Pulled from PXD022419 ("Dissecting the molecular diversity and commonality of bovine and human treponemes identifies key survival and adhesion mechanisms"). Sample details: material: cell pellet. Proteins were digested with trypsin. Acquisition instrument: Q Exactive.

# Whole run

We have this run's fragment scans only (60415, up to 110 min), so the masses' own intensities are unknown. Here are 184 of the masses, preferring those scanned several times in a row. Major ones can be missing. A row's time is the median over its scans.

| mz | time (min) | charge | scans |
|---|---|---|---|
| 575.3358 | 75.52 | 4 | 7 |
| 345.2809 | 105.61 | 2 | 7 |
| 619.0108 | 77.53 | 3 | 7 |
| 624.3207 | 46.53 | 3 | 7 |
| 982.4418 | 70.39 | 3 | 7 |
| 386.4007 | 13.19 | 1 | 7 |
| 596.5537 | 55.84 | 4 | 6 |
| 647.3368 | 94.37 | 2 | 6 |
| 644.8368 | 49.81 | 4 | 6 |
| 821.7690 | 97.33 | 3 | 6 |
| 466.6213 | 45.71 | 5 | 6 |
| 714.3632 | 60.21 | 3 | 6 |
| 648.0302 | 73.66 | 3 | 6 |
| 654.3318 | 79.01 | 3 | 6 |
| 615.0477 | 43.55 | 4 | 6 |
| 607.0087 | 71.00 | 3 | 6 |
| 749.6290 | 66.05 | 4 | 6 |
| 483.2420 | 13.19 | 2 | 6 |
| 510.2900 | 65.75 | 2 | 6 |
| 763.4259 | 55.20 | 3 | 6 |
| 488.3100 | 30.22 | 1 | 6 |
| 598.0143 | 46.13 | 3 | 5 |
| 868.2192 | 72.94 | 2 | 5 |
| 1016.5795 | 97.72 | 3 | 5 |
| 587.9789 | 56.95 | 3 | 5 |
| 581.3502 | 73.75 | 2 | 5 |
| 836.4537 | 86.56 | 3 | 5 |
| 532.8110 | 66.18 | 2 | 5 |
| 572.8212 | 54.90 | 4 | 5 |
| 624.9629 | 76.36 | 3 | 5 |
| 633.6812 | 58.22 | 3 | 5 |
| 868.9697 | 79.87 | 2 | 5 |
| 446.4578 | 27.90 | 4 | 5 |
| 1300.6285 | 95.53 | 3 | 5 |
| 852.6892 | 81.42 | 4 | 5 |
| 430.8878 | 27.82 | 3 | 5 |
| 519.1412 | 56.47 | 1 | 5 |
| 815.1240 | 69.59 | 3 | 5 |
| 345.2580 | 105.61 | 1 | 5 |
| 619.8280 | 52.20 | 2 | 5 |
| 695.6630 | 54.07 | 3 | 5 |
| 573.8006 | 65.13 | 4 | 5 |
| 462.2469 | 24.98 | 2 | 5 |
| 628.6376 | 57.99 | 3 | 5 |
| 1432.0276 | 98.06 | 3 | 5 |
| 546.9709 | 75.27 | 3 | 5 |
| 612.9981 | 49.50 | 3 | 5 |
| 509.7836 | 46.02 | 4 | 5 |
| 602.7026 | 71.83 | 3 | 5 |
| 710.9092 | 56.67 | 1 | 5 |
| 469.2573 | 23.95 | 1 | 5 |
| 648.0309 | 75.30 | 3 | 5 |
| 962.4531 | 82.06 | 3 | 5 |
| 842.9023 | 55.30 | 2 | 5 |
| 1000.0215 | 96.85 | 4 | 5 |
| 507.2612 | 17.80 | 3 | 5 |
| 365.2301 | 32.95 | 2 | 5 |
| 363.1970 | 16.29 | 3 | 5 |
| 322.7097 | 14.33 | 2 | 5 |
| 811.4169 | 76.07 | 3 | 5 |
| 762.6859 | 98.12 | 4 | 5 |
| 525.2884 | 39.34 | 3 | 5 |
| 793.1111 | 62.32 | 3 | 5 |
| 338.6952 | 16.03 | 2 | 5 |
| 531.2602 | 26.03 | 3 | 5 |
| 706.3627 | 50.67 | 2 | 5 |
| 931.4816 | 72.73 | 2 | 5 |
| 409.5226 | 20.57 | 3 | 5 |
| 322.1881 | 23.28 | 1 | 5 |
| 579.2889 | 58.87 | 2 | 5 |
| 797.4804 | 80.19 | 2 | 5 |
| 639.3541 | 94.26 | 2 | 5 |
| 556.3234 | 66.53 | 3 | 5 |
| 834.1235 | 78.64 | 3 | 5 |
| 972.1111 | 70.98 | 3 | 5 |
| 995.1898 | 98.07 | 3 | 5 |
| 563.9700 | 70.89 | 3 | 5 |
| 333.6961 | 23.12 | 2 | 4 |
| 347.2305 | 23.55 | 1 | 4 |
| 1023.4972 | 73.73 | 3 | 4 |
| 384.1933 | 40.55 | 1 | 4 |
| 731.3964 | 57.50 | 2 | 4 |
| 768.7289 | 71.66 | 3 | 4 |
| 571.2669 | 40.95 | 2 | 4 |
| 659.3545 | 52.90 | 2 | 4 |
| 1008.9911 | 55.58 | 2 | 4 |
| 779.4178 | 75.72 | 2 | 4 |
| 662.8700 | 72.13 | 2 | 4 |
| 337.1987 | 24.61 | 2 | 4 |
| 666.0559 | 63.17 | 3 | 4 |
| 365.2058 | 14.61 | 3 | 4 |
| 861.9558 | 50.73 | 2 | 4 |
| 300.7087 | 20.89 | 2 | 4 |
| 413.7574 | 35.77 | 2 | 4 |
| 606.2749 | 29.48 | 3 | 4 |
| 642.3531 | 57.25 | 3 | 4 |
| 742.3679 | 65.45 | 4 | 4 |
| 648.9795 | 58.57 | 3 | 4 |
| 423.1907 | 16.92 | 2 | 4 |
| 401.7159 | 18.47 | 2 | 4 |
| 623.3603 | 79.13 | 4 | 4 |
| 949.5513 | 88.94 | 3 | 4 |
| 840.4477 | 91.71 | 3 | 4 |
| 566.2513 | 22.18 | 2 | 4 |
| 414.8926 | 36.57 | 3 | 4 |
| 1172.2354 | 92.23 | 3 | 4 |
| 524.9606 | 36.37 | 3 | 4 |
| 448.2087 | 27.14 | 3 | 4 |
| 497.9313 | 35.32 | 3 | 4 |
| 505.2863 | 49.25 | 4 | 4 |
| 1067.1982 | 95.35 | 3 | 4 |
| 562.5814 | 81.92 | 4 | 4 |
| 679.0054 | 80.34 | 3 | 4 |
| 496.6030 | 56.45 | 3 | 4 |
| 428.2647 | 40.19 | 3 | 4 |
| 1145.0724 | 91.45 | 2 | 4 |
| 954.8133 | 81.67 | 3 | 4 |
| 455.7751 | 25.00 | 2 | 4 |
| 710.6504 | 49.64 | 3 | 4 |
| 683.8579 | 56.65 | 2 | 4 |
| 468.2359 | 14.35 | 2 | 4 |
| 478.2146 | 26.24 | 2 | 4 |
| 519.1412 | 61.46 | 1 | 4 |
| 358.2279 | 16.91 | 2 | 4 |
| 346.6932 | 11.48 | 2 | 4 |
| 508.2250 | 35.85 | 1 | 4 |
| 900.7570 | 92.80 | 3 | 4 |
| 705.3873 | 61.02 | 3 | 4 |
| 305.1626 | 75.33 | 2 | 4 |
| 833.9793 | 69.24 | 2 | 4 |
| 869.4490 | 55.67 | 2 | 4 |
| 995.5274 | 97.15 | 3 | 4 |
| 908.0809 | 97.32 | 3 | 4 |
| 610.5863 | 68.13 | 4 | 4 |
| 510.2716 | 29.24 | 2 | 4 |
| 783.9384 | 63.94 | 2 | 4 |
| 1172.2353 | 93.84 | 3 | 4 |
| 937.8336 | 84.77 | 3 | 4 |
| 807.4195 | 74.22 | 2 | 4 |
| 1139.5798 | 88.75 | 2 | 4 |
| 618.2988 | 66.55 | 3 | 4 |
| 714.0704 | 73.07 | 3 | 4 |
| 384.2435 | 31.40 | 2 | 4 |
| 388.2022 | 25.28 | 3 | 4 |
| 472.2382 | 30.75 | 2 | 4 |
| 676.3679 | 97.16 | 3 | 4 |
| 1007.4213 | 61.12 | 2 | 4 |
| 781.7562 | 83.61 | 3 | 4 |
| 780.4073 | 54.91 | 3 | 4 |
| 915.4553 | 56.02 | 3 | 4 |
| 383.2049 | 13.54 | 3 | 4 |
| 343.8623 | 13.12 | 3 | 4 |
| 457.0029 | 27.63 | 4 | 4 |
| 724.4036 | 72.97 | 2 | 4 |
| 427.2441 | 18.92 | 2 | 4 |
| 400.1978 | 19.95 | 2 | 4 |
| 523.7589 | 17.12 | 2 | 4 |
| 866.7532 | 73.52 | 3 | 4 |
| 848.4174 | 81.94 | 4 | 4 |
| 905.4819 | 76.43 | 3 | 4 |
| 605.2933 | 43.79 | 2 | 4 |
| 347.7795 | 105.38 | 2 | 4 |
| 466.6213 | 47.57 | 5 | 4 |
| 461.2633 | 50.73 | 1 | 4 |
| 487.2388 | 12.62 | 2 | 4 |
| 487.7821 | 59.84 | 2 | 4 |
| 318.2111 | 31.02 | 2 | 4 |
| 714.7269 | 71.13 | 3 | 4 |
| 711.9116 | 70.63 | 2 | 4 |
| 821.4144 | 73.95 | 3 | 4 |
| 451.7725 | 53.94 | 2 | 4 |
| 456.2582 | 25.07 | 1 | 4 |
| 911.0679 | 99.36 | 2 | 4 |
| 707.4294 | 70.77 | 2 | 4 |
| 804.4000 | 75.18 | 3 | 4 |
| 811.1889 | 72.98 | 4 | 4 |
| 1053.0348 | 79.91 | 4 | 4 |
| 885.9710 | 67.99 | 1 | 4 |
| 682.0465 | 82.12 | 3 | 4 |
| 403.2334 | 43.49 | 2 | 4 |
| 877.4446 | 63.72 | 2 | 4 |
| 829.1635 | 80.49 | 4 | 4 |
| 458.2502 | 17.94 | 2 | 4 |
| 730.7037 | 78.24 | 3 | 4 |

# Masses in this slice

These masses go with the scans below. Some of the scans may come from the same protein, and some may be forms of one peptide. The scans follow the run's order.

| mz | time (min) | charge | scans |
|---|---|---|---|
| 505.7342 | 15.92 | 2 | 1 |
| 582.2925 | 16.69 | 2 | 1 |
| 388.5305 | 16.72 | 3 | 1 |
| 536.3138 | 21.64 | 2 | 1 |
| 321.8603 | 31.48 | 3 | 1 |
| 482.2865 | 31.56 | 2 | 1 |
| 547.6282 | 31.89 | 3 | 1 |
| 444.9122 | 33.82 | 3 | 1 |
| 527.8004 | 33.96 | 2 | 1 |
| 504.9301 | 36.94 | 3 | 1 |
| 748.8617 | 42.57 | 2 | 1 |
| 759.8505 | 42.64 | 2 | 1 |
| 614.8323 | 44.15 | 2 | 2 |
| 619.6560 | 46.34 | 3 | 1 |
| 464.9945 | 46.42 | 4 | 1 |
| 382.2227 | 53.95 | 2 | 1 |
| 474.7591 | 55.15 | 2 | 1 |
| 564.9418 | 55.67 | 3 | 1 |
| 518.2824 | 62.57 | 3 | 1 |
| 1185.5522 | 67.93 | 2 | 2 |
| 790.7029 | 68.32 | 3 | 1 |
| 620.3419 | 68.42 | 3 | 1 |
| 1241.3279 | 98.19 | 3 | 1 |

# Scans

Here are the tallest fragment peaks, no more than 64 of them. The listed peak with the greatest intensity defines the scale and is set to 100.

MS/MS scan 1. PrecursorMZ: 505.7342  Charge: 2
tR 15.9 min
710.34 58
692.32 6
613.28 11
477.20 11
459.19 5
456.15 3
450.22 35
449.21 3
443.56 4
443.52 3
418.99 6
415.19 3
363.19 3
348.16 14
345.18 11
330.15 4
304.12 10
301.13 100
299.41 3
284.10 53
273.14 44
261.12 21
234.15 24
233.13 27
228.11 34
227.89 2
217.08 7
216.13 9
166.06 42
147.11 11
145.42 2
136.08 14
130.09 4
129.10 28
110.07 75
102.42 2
Proposed peptide: YHPYSESK, very high
Source protein: Aldehyde dehydrogenase (ywdH, A0A0B7GU60, Treponema phagedenis)
Assigned peaks: immonium H 110.07 | y1-18 129.10 | y1-17 130.09 | immonium Y 136.08 | y1 147.11 | y2-18 216.13 | internal SE 217.08 | internal PY-28 233.13 | y2 234.15 | internal PY 261.12 | a2 273.14 | b2 301.13 | internal SES 304.12 | internal PYS-18 330.15 | y3-18 345.18 | internal PYS 348.16 | y3 363.19 | y7-18^2+ 415.19 | y4 450.22 | internal PYSE 477.20 | y5 613.28 | y6-18 692.32 | y6 710.34

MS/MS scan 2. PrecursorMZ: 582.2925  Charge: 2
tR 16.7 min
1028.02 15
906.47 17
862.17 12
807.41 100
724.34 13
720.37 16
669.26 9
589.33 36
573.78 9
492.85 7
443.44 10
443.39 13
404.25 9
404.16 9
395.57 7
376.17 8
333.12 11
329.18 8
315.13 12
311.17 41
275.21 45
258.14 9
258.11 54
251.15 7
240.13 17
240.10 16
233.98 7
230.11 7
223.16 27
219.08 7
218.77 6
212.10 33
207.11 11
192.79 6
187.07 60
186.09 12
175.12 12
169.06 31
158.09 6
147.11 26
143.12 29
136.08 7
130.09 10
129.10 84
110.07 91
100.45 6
Proposed peptide: EGAVSMNAEKK, very high
Source protein: phenylalanine--tRNA ligase (pheS, A0A0B7GVG9, Treponema phagedenis)
Assigned peaks: y1-18 129.10 | y1-17 130.09 | y1 147.11 | internal NA-28 158.09 | b2-18 169.06 | internal NA 186.09 | b2 187.07 | internal SM 219.08 | a3 230.11 | b3-18 240.10 | b3 258.11 | y2 275.21 | internal AEK-18 311.17 | internal NAE 315.13 | internal AEK 329.18 | internal SMN 333.12 | internal SMNA 404.16 | y3 404.25 | parent-17^2+ 573.78 | y5 589.33 | y6 720.37 | y7 807.41 | y8 906.47

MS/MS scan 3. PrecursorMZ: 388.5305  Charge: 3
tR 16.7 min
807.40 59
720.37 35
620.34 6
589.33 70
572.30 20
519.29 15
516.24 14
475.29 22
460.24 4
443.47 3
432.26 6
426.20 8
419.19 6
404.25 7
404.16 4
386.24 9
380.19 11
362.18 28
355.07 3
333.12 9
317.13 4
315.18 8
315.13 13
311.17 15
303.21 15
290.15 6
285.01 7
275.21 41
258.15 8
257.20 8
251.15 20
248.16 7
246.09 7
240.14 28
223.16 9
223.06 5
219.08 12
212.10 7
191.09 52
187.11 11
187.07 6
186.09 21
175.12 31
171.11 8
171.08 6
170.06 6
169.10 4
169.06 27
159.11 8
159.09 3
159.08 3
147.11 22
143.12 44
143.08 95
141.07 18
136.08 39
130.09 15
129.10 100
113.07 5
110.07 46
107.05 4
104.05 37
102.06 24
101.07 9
Same neutral mass as scan 2, in a different charge state and at about the same time. Shared peaks include that scan's b2, y1, y2, y3, y5, y6 and y7.
Proposed peptide: EGAVSMNAEKK, very high
Source protein: phenylalanine--tRNA ligase (pheS, A0A0B7GVG9, Treponema phagedenis)
Assigned peaks: a1 102.06 | immonium M 104.05 | y1-18 129.10 | y1-17 130.09 | y1 147.11 | a2 159.08 | b2-18 169.06 | b2 187.07 | internal AVS-18 240.14 | y2-18 257.20 | internal AVS 258.15 | y2 275.21 | internal NAE 315.13 | internal MNA 317.13 | internal SMN 333.12 | y3-18 386.24 | internal SMNA 404.16 | y3 404.25 | b5-18 426.20 | y4 475.29 | y5-17 572.30 | y5 589.33 | y6 720.37 | y7 807.40
Likely also present: HLEYTSEKR (3+), giving y1 175.12 | b2 251.15 | y2 303.21 | b3 380.19 | y3 432.26 | y4 519.29 | y5 620.34

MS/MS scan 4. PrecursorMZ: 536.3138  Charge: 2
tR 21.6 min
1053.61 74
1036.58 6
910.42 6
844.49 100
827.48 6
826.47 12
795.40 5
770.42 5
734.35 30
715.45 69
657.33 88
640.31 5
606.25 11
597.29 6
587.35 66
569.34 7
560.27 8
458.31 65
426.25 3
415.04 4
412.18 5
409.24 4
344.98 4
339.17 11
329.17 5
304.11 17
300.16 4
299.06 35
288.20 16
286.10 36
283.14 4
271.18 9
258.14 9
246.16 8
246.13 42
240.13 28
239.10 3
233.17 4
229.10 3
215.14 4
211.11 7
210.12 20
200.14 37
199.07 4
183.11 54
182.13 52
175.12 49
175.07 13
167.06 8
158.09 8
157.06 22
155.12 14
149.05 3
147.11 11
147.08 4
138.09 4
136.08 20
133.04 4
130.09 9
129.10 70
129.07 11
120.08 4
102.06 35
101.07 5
Proposed peptide: QVEKEGIIR, very high
Source protein: Small ribosomal subunit protein bS21 (rpsU, A0A0B7H1J9, Treponema phagedenis)
Assigned peaks: a1 101.07 | immonium E 102.06 | y1-17 158.09 | y1 175.12 | a2 200.14 | b2-18 210.12 | b2-17 211.11 | y2-17 271.18 | y2 288.20 | internal EGI 300.16 | b3-18 339.17 | y4 458.31 | y5-18 569.34 | y5 587.35 | b5-17 597.29 | y6 715.45 | y7 844.49

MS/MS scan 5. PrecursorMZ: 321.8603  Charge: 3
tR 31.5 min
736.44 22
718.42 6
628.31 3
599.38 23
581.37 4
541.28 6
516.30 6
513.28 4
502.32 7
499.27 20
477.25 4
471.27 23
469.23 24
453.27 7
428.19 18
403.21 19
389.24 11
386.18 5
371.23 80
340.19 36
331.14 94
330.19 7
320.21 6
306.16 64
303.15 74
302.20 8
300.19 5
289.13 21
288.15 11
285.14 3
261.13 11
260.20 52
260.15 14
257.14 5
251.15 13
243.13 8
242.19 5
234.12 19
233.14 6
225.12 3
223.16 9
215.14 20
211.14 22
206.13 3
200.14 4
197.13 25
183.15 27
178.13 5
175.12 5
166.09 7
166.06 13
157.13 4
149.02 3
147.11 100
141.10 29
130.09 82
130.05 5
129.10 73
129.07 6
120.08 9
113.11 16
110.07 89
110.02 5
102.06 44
Proposed peptide: NLHPLEIK, very high
Source protein: phenylalanine--tRNA ligase (pheS, A0A0B7GVG9, Treponema phagedenis)
Assigned peaks: immonium E 102.06 | immonium H 110.07 | y1-18 129.10 | y1-17 130.09 | y1 147.11 | a2 200.14 | y2-18 242.19 | y2 260.20 | y5^2+ 300.19 | internal PLE 340.19 | y3-18 371.23 | y3 389.24 | internal PLEI 453.27 | internal HPLE 477.25 | y4 502.32 | y5-18 581.37 | y5 599.38 | y6-18 718.42 | y6 736.44

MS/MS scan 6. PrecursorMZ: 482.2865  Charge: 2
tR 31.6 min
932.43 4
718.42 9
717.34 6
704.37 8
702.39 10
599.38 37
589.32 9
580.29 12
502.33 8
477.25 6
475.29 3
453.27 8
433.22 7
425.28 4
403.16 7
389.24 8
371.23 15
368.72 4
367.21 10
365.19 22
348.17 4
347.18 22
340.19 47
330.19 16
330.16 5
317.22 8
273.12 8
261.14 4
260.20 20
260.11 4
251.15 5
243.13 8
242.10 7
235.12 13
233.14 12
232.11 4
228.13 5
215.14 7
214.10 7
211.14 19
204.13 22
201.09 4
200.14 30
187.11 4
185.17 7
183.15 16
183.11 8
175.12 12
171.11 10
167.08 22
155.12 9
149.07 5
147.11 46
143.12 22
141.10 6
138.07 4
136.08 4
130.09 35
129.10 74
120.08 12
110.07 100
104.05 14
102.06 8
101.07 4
The same neutral mass as scan 5, at another charge and at about the same time. Recurring here: scan 5's y1, y2, y3, y4 and y5.
Proposed peptide: NLHPLEIK, very high
Source protein: phenylalanine--tRNA ligase (pheS, A0A0B7GVG9, Treponema phagedenis)
Assigned peaks: immonium E 102.06 | immonium H 110.07 | y1-18 129.10 | y1-17 130.09 | y1 147.11 | internal PL-28 183.15 | a2 200.14 | internal PL 211.14 | internal LE-28 215.14 | b2 228.13 | internal HP 235.12 | internal LE 243.13 | internal LH 251.15 | y2 260.20 | internal PLE 340.19 | b3-18 347.18 | b3-17 348.17 | b3 365.19 | y6^2+ 368.72 | y3-18 371.23 | y3 389.24 | internal PLEI 453.27 | internal HPLE 477.25 | y4 502.33 | y5 599.38 | b6 704.37 | y6-18 718.42

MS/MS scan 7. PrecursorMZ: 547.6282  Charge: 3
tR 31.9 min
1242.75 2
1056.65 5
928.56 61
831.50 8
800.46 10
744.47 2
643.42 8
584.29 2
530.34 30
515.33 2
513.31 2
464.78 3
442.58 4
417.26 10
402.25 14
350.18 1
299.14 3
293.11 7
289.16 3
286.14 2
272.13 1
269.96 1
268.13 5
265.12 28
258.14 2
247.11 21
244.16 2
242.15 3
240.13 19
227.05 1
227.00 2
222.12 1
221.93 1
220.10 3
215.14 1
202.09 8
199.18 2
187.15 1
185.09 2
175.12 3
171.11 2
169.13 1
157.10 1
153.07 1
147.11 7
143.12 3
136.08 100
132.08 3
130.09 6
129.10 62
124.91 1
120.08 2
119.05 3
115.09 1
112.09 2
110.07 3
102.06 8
Proposed peptide: EYYEKPSTILNRK, very high
Source protein: Small ribosomal subunit protein bS21 (rpsU, A0A0B7H1J9, Treponema phagedenis)
Assigned peaks: a1 102.06 | immonium R-17 112.09 | y1-18 129.10 | y1-17 130.09 | immonium Y 136.08 | y1 147.11 | internal PS-28 157.10 | internal PS 185.09 | internal TI-28 187.15 | internal TI 215.14 | internal EK-18 240.13 | internal EK 258.14 | a2 265.12 | internal PST-18 268.13 | internal PST 286.14 | b2 293.11 | y3 417.26 | y8^2+ 464.78 | y4-17 513.31 | y4 530.34 | y5 643.42 | y6 744.47 | y7 831.50 | y8 928.56 | y9 1056.65

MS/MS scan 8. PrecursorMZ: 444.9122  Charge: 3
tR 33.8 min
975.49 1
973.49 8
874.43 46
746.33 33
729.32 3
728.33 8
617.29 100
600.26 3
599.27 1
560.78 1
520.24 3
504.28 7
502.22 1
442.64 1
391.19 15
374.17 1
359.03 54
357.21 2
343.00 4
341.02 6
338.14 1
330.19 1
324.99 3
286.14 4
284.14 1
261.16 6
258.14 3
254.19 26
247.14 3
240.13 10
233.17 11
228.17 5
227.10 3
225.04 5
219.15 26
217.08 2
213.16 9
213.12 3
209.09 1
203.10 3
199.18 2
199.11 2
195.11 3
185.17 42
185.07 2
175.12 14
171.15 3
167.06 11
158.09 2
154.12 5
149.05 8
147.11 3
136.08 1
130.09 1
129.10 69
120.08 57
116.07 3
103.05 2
Proposed peptide: VLFVKEPESER, very high
Source protein: phenylalanine--tRNA ligase (pheS, A0A0B7GVG9, Treponema phagedenis)
Assigned peaks: immonium F 120.08 | y1-17 158.09 | y1 175.12 | a2 185.17 | internal EP-28 199.11 | internal EP-18 209.09 | b2 213.16 | internal ES 217.08 | internal FV-28 219.15 | internal EP 227.10 | internal VK 228.17 | internal LF-28 233.17 | internal KE-18 240.13 | internal FV 247.14 | internal KE 258.14 | internal LF 261.16 | internal VKE 357.21 | y3-17 374.17 | y3 391.19 | y4-18 502.22 | internal FVKE 504.28 | y4 520.24 | y9^2+ 560.78 | y5-17 600.26 | y5 617.29 | y6-18 728.33 | y6 746.33 | y7 874.43 | y8 973.49

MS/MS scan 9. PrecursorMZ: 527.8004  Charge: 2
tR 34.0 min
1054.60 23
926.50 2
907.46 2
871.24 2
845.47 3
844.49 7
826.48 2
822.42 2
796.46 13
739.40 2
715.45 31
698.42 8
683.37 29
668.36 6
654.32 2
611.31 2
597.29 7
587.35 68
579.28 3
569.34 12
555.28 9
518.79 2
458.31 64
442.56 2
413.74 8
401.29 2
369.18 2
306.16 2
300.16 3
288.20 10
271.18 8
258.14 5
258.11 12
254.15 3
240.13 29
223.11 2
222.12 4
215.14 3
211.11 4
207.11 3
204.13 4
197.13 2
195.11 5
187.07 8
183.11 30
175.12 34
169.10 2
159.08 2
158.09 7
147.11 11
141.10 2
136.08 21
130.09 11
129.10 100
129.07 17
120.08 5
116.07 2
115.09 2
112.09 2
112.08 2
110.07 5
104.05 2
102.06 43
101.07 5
Compared with scan 4, the neutral mass is about 17.03 Da lighter. Recurring here: scan 4's y1, y2, y4, y5, y6 and y7.
Proposed peptide: [-17.0265]-QVEKEGIIR, very high
Source protein: Small ribosomal subunit protein bS21 (rpsU, A0A0B7H1J9, Treponema phagedenis)
Assigned peaks: immonium Q 101.07 | immonium E 102.06 | immonium R-17 112.09 | y1-17 158.09 | internal EG-28 159.08 | y1 175.12 | a2 183.11 | internal EG 187.07 | b2 211.11 | internal EK-18 240.13 | internal EK 258.14 | y2-17 271.18 | y2 288.20 | internal EGI 300.16 | y3 401.29 | y7-18^2+ 413.74 | y4 458.31 | parent-18^2+ 518.79 | y5-18 569.34 | b5-18 579.28 | y5 587.35 | b5 597.29 | b6 654.32 | y6-17 698.42 | y6 715.45 | y7-18 826.48 | y7 844.49 | parent 1054.60

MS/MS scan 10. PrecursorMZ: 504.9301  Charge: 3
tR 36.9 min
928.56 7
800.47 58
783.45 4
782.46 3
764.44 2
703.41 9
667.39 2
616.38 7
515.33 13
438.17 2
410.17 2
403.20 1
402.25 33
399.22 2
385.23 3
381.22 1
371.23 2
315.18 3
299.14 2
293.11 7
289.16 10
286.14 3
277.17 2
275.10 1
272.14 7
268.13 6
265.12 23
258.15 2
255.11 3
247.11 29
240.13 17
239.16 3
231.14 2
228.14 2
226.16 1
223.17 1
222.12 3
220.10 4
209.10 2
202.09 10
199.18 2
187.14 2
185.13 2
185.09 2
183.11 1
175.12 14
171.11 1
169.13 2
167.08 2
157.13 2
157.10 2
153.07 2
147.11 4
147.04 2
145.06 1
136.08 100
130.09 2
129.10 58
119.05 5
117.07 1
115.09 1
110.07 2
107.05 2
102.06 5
Relative to scan 7, this peptide measures about 128.09 Da lighter. The peaks in common include that scan's b2. Moved by the same mass: that scan's y3 to 289.16 (y2 here), y4 to 402.25 (y3 here), y5 to 515.33 (y4 here), y6 to 616.38 (y5 here), y7 to 703.41 (y6 here).
Proposed peptide: EYYEKPSTILNR, very high
Source protein: Small ribosomal subunit protein bS21 (rpsU, A0A0B7H1J9, Treponema phagedenis)
Assigned peaks: a1 102.06 | immonium Y 136.08 | internal PS-28 157.10 | internal PS-18 167.08 | y1 175.12 | internal PS 185.09 | internal KP 226.16 | internal LN 228.14 | internal EK-18 240.13 | internal EK 258.15 | a2 265.12 | internal PST-18 268.13 | y2-17 272.14 | b2-18 275.10 | internal PST 286.14 | y2 289.16 | b2 293.11 | y3-17 385.23 | internal PSTI 399.22 | y3 402.25 | b3-18 438.17 | y4 515.33 | y5 616.38 | y6 703.41 | y7-18 782.46 | y7 800.47 | y8 928.56

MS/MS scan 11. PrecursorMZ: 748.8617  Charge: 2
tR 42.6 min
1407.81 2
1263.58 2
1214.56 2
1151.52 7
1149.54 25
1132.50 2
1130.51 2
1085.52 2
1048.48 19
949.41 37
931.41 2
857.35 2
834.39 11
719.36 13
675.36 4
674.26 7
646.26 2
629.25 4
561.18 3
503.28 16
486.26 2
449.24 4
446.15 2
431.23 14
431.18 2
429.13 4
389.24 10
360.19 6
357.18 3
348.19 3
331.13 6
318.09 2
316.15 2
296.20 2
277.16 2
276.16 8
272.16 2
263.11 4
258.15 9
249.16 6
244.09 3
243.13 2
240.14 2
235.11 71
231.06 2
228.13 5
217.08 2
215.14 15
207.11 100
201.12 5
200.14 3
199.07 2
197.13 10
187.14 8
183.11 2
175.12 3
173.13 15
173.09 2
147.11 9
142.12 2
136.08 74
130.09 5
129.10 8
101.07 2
Proposed peptide: AYITVDDSENLEK, very high
Source protein: Small ribosomal subunit protein bS21 (rpsU, A0A0B7H1J9, Treponema phagedenis)
Assigned peaks: y1-18 129.10 | y1-17 130.09 | immonium Y 136.08 | y1 147.11 | internal TV-28 173.13 | internal TV-18 183.11 | internal IT-28 187.14 | internal IT-18 197.13 | internal SE-18 199.07 | internal NL-28 200.14 | internal TV 201.12 | a2 207.11 | internal IT 215.14 | internal SE 217.08 | internal NL 228.13 | internal DD 231.06 | b2 235.11 | internal LE 243.13 | internal EN 244.09 | internal YI-28 249.16 | y2-18 258.15 | y2 276.16 | internal YI 277.16 | internal TVD 316.15 | internal DDS 318.09 | internal SEN 331.13 | b3 348.19 | internal ENL 357.18 | y3 389.24 | internal TVDD 431.18 | b4-18 431.23 | internal DSEN 446.15 | b4 449.24 | y4-17 486.26 | y4 503.28 | y6 719.36 | y7 834.39 | y8-18 931.41 | y8 949.41 | y9 1048.48 | y10-17 1132.50 | y10 1149.54

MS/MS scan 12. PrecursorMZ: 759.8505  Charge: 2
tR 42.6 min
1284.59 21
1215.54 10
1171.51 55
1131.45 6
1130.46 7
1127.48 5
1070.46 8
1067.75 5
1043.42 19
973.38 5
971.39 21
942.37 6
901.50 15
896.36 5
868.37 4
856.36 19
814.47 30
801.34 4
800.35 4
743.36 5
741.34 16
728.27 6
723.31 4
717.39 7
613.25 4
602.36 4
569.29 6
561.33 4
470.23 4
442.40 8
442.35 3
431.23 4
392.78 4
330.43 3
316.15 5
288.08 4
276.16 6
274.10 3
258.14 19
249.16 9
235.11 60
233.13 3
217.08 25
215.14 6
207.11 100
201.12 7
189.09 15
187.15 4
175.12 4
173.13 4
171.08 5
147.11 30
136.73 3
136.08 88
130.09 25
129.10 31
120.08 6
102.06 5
Against scan 11, the neutral mass is about 21.98 Da heavier. Shared peaks include scan 11's b2, y1 and y2. Shifted by that mass: scan 11's y6 to 741.34, y7 to 856.36, y8 to 971.39, y9 to 1070.46, y10 to 1171.51.
Proposed peptide: AYITVDDSENLEK with a sodium ion in place of a proton (+21.982 Da); the site is not settled, high
Source protein: Small ribosomal subunit protein bS21 (rpsU, A0A0B7H1J9, Treponema phagedenis)
Assigned peaks: immonium E 102.06 | y1-18 129.10 | y1-17 130.09 | immonium Y 136.08 | y1 147.11 | internal TV-28 173.13 | internal IT-28 187.15 | internal TV 201.12 | a2 207.11 | internal IT 215.14 | b2 235.11 | y2-18 258.14 | y2 276.16 | internal TVD 316.15 | b4-18 431.23 | y6 741.34 | y7 856.36 | y8 971.39 | y9 1070.46 | b10 1130.46 | y10 1171.51 | y11 1284.59

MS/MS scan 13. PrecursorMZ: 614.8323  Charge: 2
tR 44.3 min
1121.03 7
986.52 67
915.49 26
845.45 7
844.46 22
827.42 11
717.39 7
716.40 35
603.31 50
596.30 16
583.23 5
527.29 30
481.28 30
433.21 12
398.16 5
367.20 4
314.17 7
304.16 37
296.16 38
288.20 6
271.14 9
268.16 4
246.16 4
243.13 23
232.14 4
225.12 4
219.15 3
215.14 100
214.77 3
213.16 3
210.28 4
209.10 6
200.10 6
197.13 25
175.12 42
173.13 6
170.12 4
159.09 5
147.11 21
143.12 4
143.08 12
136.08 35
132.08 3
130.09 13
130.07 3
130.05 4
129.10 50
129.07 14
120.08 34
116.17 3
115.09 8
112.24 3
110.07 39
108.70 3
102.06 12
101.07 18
Proposed peptide: EIAAQLGIEER, very high
Source protein: phenylalanine--tRNA ligase (pheS, A0A0B7GVG9, Treponema phagedenis)
Assigned peaks: immonium Q 101.07 | a1 102.06 | internal AA-28 115.09 | internal AA 143.08 | y1 175.12 | internal AQ 200.10 | a2 215.14 | b2-18 225.12 | b2 243.13 | internal AAQ 271.14 | b3-18 296.16 | y2 304.16 | b3 314.17 | b4-18 367.20 | y3 433.21 | y5 603.31 | y6 716.40 | y7-17 827.42 | y7 844.46 | y8 915.49 | y9 986.52

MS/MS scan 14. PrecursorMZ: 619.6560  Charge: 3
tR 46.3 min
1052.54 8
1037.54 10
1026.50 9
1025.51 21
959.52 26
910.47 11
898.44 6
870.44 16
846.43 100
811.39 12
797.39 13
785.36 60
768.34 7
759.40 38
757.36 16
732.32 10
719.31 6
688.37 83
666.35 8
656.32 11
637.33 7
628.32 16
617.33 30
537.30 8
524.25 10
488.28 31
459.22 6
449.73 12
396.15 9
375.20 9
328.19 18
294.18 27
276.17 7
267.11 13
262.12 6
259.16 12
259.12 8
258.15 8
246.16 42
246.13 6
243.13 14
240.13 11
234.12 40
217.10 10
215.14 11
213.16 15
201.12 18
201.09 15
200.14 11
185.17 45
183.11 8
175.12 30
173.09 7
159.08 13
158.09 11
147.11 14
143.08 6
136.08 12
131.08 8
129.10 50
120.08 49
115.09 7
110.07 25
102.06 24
Proposed peptide: NFKEHELLSAAELEAR, very high
Source protein: phenylalanine--tRNA ligase (pheS, A0A0B7GVG9, Treponema phagedenis)
Assigned peaks: immonium E 102.06 | immonium H 110.07 | internal AA-28 115.09 | immonium F 120.08 | internal SA-28 131.08 | internal AA 143.08 | y1-17 158.09 | internal SA 159.08 | internal AE-28 173.09 | y1 175.12 | internal LS-18 183.11 | internal AE 201.09 | internal LS 201.12 | internal EL-28 215.14 | a2 234.12 | internal KE-18 240.13 | internal EL 243.13 | y2 246.16 | internal KE 258.15 | b2 262.12 | internal EH 267.11 | internal FK 276.17 | y3 375.20 | internal EHE 396.15 | b7^2+ 449.73 | y4 488.28 | y5 617.33 | a5 628.32 | b5 656.32 | y6 688.37 | a6 757.36 | y7 759.40 | b6-17 768.34 | b6 785.36 | y8 846.43 | a7 870.44 | b7 898.44 | y9 959.52
Likely also present: VLDLMEKDFK (2+), giving y1 147.11 | b2 213.16 | y2 294.18 | b3 328.19 | y4 537.30 | y5 666.35 | y6 797.39

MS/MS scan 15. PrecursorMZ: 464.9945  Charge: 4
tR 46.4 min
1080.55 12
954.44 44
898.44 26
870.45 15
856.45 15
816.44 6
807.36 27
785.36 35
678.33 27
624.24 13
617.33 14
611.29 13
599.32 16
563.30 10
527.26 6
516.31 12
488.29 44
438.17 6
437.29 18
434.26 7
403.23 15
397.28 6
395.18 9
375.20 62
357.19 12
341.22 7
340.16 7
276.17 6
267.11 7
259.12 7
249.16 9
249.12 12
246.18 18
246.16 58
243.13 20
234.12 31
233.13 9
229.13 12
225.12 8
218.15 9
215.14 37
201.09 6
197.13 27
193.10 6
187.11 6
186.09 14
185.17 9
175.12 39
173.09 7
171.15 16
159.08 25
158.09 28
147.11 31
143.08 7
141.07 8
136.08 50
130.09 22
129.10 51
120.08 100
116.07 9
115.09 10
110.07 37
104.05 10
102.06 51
Same neutral mass as scan 14, at another charge and at about the same time. Shared peaks include that scan's b6, b7, y1, y2, y3, y4 and y5.
Proposed peptide: NFKEHELLSAAELEAR, high
Source protein: phenylalanine--tRNA ligase (pheS, A0A0B7GVG9, Treponema phagedenis)
Assigned peaks: immonium E 102.06 | immonium H 110.07 | internal AA-28 115.09 | immonium F 120.08 | internal SA-18 141.07 | internal AA 143.08 | y1-17 158.09 | internal SA 159.08 | internal AE-28 173.09 | y1 175.12 | internal AE 201.09 | y2-17 229.13 | a2 234.12 | y2 246.16 | internal EH 267.11 | internal FK 276.17 | y3-18 357.19 | y3 375.20 | y4 488.29 | y5-18 599.32 | y5 617.33 | b6 785.36 | a7 870.45 | b7 898.44 | b9-18 1080.55
Likely also present: ELVVFEDEMRK (3+), giving y1 147.11 | b2 243.13 | y3 434.26 | y4 563.30 | y5 678.33 | y6 807.36 | y7 954.44

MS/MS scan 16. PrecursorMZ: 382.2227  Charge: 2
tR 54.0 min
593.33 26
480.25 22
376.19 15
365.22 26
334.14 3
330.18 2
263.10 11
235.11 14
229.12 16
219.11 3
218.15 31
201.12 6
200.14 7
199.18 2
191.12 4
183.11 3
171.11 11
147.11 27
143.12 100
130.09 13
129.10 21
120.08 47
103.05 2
Proposed peptide: VALDFAK, very high
Source protein: Alkaline phosphatase family protein (TPHV1_60049, A0A0B7H2A0, Treponema phagedenis)
Assigned peaks: immonium F 120.08 | y1-18 129.10 | y1-17 130.09 | a2 143.12 | y1 147.11 | b2 171.11 | internal FA-28 191.12 | y2-18 200.14 | y2-17 201.12 | y2 218.15 | internal FA 219.11 | internal LD 229.12 | internal DF-28 235.11 | internal DF 263.10 | internal DFA 334.14 | y3 365.22 | internal LDF 376.19 | y4 480.25 | y5 593.33

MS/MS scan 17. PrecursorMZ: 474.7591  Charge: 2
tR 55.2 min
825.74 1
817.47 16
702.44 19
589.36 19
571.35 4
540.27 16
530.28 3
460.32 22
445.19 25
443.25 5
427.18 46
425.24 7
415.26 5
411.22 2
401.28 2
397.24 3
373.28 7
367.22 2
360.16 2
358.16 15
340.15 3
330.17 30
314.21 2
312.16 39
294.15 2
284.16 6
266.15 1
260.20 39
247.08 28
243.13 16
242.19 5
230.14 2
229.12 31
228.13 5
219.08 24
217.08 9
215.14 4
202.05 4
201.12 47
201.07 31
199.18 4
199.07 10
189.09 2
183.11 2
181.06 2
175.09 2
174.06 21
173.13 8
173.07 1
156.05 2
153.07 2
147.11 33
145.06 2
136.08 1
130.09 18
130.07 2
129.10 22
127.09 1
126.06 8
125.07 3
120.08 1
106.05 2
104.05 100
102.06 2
Proposed peptide: MDIESIIK, very high
Source protein: phenylalanine--tRNA ligase (pheS, A0A0B7GVG9, Treponema phagedenis)
Assigned peaks: immonium E 102.06 | immonium M 104.05 | y1-18 129.10 | y1-17 130.09 | y1 147.11 | internal SI-28 173.13 | internal SI-18 183.11 | internal ES-28 189.09 | internal ES-18 199.07 | internal SI 201.12 | internal IE-28 215.14 | internal ES 217.08 | a2 219.08 | internal DI 229.12 | y2-18 242.19 | internal IE 243.13 | b2 247.08 | y2 260.20 | internal IES-18 312.16 | internal SII 314.21 | internal IES 330.17 | internal DIE-18 340.15 | internal DIE 358.16 | b3 360.16 | y3 373.28 | internal IESI 443.25 | internal DIES 445.19 | y4 460.32 | y5-18 571.35 | y5 589.36 | y6 702.44 | y7 817.47

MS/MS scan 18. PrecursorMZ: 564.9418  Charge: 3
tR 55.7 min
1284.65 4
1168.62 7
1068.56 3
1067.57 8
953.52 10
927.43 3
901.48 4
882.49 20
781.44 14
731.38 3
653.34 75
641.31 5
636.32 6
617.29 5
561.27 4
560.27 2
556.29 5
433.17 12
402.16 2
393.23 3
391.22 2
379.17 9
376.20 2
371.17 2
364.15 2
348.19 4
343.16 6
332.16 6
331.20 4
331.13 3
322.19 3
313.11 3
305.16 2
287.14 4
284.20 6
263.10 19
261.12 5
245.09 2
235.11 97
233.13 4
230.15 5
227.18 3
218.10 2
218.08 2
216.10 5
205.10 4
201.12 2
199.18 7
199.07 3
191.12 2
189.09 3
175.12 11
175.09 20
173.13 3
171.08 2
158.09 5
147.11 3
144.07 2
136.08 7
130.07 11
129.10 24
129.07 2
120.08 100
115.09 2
Proposed peptide: DFFDTNATKPYAFR, very high
Source protein: Aldehyde dehydrogenase (ywdH, A0A0B7GU60, Treponema phagedenis)
Assigned peaks: immonium F 120.08 | immonium Y 136.08 | y1-17 158.09 | y1 175.12 | internal TN 216.10 | internal TK 230.15 | internal PY-28 233.13 | a2 235.11 | b2-18 245.09 | internal PY 261.12 | b2 263.10 | internal TNA 287.14 | y2-17 305.16 | internal DTN-18 313.11 | y2 322.19 | internal DTN 331.13 | internal PYA 332.16 | internal FDT 364.15 | y3-17 376.20 | y6^2+ 391.22 | y3 393.23 | internal DTNA 402.16 | y4 556.29 | y5-17 636.32 | y5 653.34 | y6 781.44 | y7 882.49 | y8 953.52 | y9 1067.57 | y10 1168.62

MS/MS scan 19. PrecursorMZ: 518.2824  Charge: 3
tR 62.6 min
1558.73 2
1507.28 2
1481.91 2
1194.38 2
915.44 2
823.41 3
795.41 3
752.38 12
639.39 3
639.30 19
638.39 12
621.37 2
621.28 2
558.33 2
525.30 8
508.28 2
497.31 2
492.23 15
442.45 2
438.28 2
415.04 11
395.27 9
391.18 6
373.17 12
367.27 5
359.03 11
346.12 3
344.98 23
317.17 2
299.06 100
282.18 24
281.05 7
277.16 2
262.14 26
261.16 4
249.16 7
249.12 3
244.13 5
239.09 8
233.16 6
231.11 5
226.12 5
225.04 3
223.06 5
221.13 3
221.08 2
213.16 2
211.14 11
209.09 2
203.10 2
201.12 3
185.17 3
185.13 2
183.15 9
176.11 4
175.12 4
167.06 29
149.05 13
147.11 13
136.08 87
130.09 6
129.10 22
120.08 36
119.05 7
Proposed peptide: DKPLALYLFTEDK, very high
Source protein: Aldehyde dehydrogenase (ywdH, A0A0B7GU60, Treponema phagedenis)
Assigned peaks: immonium F 120.08 | y1-18 129.10 | y1-17 130.09 | immonium Y 136.08 | y1 147.11 | internal PL-28 183.15 | internal LA 185.13 | internal PL 211.14 | internal FT-28 221.13 | b2-18 226.12 | internal FT-18 231.11 | internal LF-28 233.16 | b2 244.13 | internal FT 249.12 | internal LY-28 249.16 | internal LF 261.16 | y2 262.14 | internal LY 277.16 | internal PLA 282.18 | internal TED 346.12 | y3-18 373.17 | y3 391.18 | internal PLAL 395.27 | y4 492.23 | b5-17 508.28 | b5 525.30 | b6 638.39 | y5 639.30 | y6 752.38 | y7 915.44

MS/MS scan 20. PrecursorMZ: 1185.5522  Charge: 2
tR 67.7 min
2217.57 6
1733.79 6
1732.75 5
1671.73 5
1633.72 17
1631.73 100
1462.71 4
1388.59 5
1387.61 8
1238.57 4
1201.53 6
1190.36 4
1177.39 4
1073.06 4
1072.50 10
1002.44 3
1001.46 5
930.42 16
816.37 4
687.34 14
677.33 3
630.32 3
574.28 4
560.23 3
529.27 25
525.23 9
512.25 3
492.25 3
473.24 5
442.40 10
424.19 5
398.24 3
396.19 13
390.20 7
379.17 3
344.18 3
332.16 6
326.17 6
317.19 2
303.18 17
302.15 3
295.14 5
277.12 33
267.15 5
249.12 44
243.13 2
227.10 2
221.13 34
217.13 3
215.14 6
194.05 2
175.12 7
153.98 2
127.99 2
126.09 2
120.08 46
Proposed peptide: TFFELTPFGEEAANEGTPEQR, very high
Source protein: phenylalanine--tRNA ligase (pheS, A0A0B7GVG9, Treponema phagedenis)
Assigned peaks: immonium F 120.08 | y1 175.12 | internal LT 215.14 | a2 221.13 | internal PE 227.10 | internal EL 243.13 | b2 249.12 | internal FF-28 267.15 | internal FE 277.12 | internal FF 295.14 | internal PFG 302.15 | y2 303.18 | internal ELT-18 326.17 | internal ELT 344.18 | internal FEL 390.20 | b3 396.19 | y4-17 512.25 | b4 525.23 | y4 529.27 | internal PFGEE 560.23 | y5 630.32 | y6 687.34 | y7 816.37 | y8 930.42 | y9 1001.46 | y10 1072.50 | y11 1201.53 | y13 1387.61 | y15 1631.73 | y16 1732.75

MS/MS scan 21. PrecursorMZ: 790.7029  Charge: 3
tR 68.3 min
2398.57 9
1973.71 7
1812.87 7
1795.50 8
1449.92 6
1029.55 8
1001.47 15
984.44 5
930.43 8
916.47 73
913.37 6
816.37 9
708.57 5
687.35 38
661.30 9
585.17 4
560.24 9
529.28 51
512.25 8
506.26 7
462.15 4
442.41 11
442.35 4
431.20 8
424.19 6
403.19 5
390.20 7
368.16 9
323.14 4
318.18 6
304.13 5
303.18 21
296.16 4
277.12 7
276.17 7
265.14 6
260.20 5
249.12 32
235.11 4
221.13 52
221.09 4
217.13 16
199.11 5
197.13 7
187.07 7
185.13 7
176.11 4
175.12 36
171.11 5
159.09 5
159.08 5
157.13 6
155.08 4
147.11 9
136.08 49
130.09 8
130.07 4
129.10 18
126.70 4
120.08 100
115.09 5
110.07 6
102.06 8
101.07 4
Same neutral mass as scan 20, in a different charge state. Shared peaks include scan 20's b2, y1, y2, y4, y6, y8 and y9.
Proposed peptide: TFFELTPFGEEAANEGTPEQR, high
Source protein: phenylalanine--tRNA ligase (pheS, A0A0B7GVG9, Treponema phagedenis)
Assigned peaks: immonium Q 101.07 | immonium E 102.06 | immonium F 120.08 | internal GT 159.08 | internal TP-28 171.11 | y1 175.12 | internal GE 187.07 | internal TP 199.11 | a2 221.13 | b2 249.12 | y4^2+ 265.14 | internal FE 277.12 | y2 303.18 | internal FEL 390.20 | internal FFE 424.19 | internal PFGE 431.20 | y4-17 512.25 | y4 529.28 | internal PFGEE 560.24 | y6 687.35 | y8 930.43 | y9-17 984.44 | y9 1001.47

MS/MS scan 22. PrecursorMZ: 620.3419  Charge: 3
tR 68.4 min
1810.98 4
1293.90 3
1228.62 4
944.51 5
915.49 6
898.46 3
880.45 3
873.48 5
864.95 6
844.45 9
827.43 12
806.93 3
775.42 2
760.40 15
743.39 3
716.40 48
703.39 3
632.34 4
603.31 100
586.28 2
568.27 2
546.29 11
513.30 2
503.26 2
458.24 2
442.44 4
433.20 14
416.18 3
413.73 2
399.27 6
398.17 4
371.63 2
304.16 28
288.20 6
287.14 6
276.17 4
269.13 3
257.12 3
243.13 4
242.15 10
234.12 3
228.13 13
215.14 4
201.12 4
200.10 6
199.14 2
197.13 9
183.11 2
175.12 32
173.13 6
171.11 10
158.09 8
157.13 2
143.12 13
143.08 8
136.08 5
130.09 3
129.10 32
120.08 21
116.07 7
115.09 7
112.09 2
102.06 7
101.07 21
Compared with scan 13, the neutral mass is about 630.35 Da heavier. Recurring here: scan 13's y1, y2, y3, y5, y6, y7 and y8. Shifted by that mass: that scan's b2 to 873.48 (b8 here), b3 to 944.51 (b9 here).
Proposed peptide: GALNFKEIAAQLGIEER, very high
Source protein: phenylalanine--tRNA ligase (pheS, A0A0B7GVG9, Treponema phagedenis)
Assigned peaks: a2 101.07 | immonium E 102.06 | immonium R-17 112.09 | internal AA-28 115.09 | immonium F 120.08 | internal AA 143.08 | internal LG-28 143.12 | y1-17 158.09 | internal LG 171.11 | y1 175.12 | internal AQ 200.10 | internal EI-28 215.14 | internal LN 228.13 | b3 242.15 | internal EI 243.13 | internal FK 276.17 | y2-17 287.14 | y2 304.16 | y7-18^2+ 413.73 | y3-17 416.18 | y3 433.20 | b5 503.26 | y4 546.29 | y5-17 586.28 | y5 603.31 | y6 716.40 | b7 760.40 | y7-17 827.43 | y7 844.45 | b8 873.48 | y8-17 898.46 | y8 915.49 | b9 944.51

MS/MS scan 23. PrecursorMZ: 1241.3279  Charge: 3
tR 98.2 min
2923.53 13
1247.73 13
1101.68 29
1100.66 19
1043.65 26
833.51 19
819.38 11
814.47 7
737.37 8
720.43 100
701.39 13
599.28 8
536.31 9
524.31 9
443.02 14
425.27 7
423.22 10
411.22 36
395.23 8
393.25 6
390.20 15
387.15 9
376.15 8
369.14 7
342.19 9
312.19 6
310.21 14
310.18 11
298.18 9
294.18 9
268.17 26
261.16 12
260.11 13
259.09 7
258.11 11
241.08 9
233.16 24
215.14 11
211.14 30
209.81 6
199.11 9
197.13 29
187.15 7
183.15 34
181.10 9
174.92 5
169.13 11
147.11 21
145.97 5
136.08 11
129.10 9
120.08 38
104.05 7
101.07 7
Proposed peptide: FIEPTIIENIDFDSPIMQEEIFGPILPVITYK, high
Source protein: Aldehyde dehydrogenase (ywdH, A0A0B7GU60, Treponema phagedenis)
Assigned peaks: immonium Q 101.07 | immonium M 104.05 | immonium F 120.08 | y1-18 129.10 | immonium Y 136.08 | y1 147.11 | internal PV-28 169.13 | internal PT-18 181.10 | internal PI-28 183.15 | internal TI-28 187.15 | internal PV 197.13 | internal PT 199.11 | internal PI 211.14 | internal TI 215.14 | a2 233.16 | internal EE-18 241.08 | internal QE 258.11 | internal EE 259.09 | internal MQ 260.11 | b2 261.16 | internal GPI 268.17 | internal SPI 298.18 | y2 310.18 | internal LPV 310.21 | y5^2+ 312.19 | internal PIM 342.19 | internal QEE-18 369.14 | internal QEE 387.15 | b3 390.20 | y3 411.22 | internal PTII 425.27 | y4 524.31 | b6 701.39 | y6 720.43 | b7 814.47 | y7 833.51 | y9 1043.65 | y10 1100.66 | y11 1247.73

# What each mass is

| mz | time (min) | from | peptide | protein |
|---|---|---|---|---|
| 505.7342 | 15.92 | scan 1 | YHPYSESK | ywdH |
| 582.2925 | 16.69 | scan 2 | EGAVSMNAEKK | pheS |
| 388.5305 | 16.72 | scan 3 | EGAVSMNAEKK | pheS |
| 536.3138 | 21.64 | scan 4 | QVEKEGIIR | rpsU |
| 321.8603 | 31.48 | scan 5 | NLHPLEIK | pheS |
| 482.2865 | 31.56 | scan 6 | NLHPLEIK | pheS |
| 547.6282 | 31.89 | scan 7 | EYYEKPSTILNRK | rpsU |
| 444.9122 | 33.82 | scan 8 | VLFVKEPESER | pheS |
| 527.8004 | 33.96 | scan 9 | [-17.0265]-QVEKEGIIR | rpsU |
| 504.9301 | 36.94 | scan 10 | EYYEKPSTILNR | rpsU |
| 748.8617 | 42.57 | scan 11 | AYITVDDSENLEK | rpsU |
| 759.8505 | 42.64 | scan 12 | AYITVDDSENLEK + a sodium ion in place of a proton (+21.982 Da) (site open) | rpsU |
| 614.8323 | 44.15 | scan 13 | EIAAQLGIEER | pheS |
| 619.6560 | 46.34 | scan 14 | NFKEHELLSAAELEAR | pheS |
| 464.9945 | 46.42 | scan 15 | NFKEHELLSAAELEAR | pheS |
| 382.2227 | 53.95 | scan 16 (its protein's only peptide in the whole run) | VALDFAK | Alkaline phosphatase family protein (A0A0B7H2A0) (rests on one peptide) |
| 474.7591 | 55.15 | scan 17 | MDIESIIK | pheS |
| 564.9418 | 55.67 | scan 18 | DFFDTNATKPYAFR | ywdH |
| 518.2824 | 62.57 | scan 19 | DKPLALYLFTEDK | ywdH |
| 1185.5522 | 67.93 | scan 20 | TFFELTPFGEEAANEGTPEQR | pheS |
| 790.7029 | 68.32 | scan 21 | TFFELTPFGEEAANEGTPEQR | pheS |
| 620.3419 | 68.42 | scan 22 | GALNFKEIAAQLGIEER | pheS |
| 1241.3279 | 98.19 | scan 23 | FIEPTIIENIDFDSPIMQEEIFGPILPVITYK | ywdH |

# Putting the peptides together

- Scans 1, 18, 19 and 23: 4 peptides of Aldehyde dehydrogenase (ywdH, A0A0B7GU60, Treponema phagedenis). These scans cover residues 14-27, 316-347, 360-372 and 442-449 of its 457 residues.
- Scans 2, 3, 5, 6, 8, 13, 14, 15, 17, 20, 21 and 22: 8 peptides of phenylalanine--tRNA ligase (pheS, A0A0B7GVG9, Treponema phagedenis). These scans cover residues 1-16, 20-35, 65-85, 94-110 and 122-143 of its 515 residues.
- Scans 4, 7, 9, 10, 11 and 12: 4 peptides of Small ribosomal subunit protein bS21 (rpsU, A0A0B7H1J9, Treponema phagedenis). These scans cover residues 2-14, 22-30 and 36-48 of its 69 residues.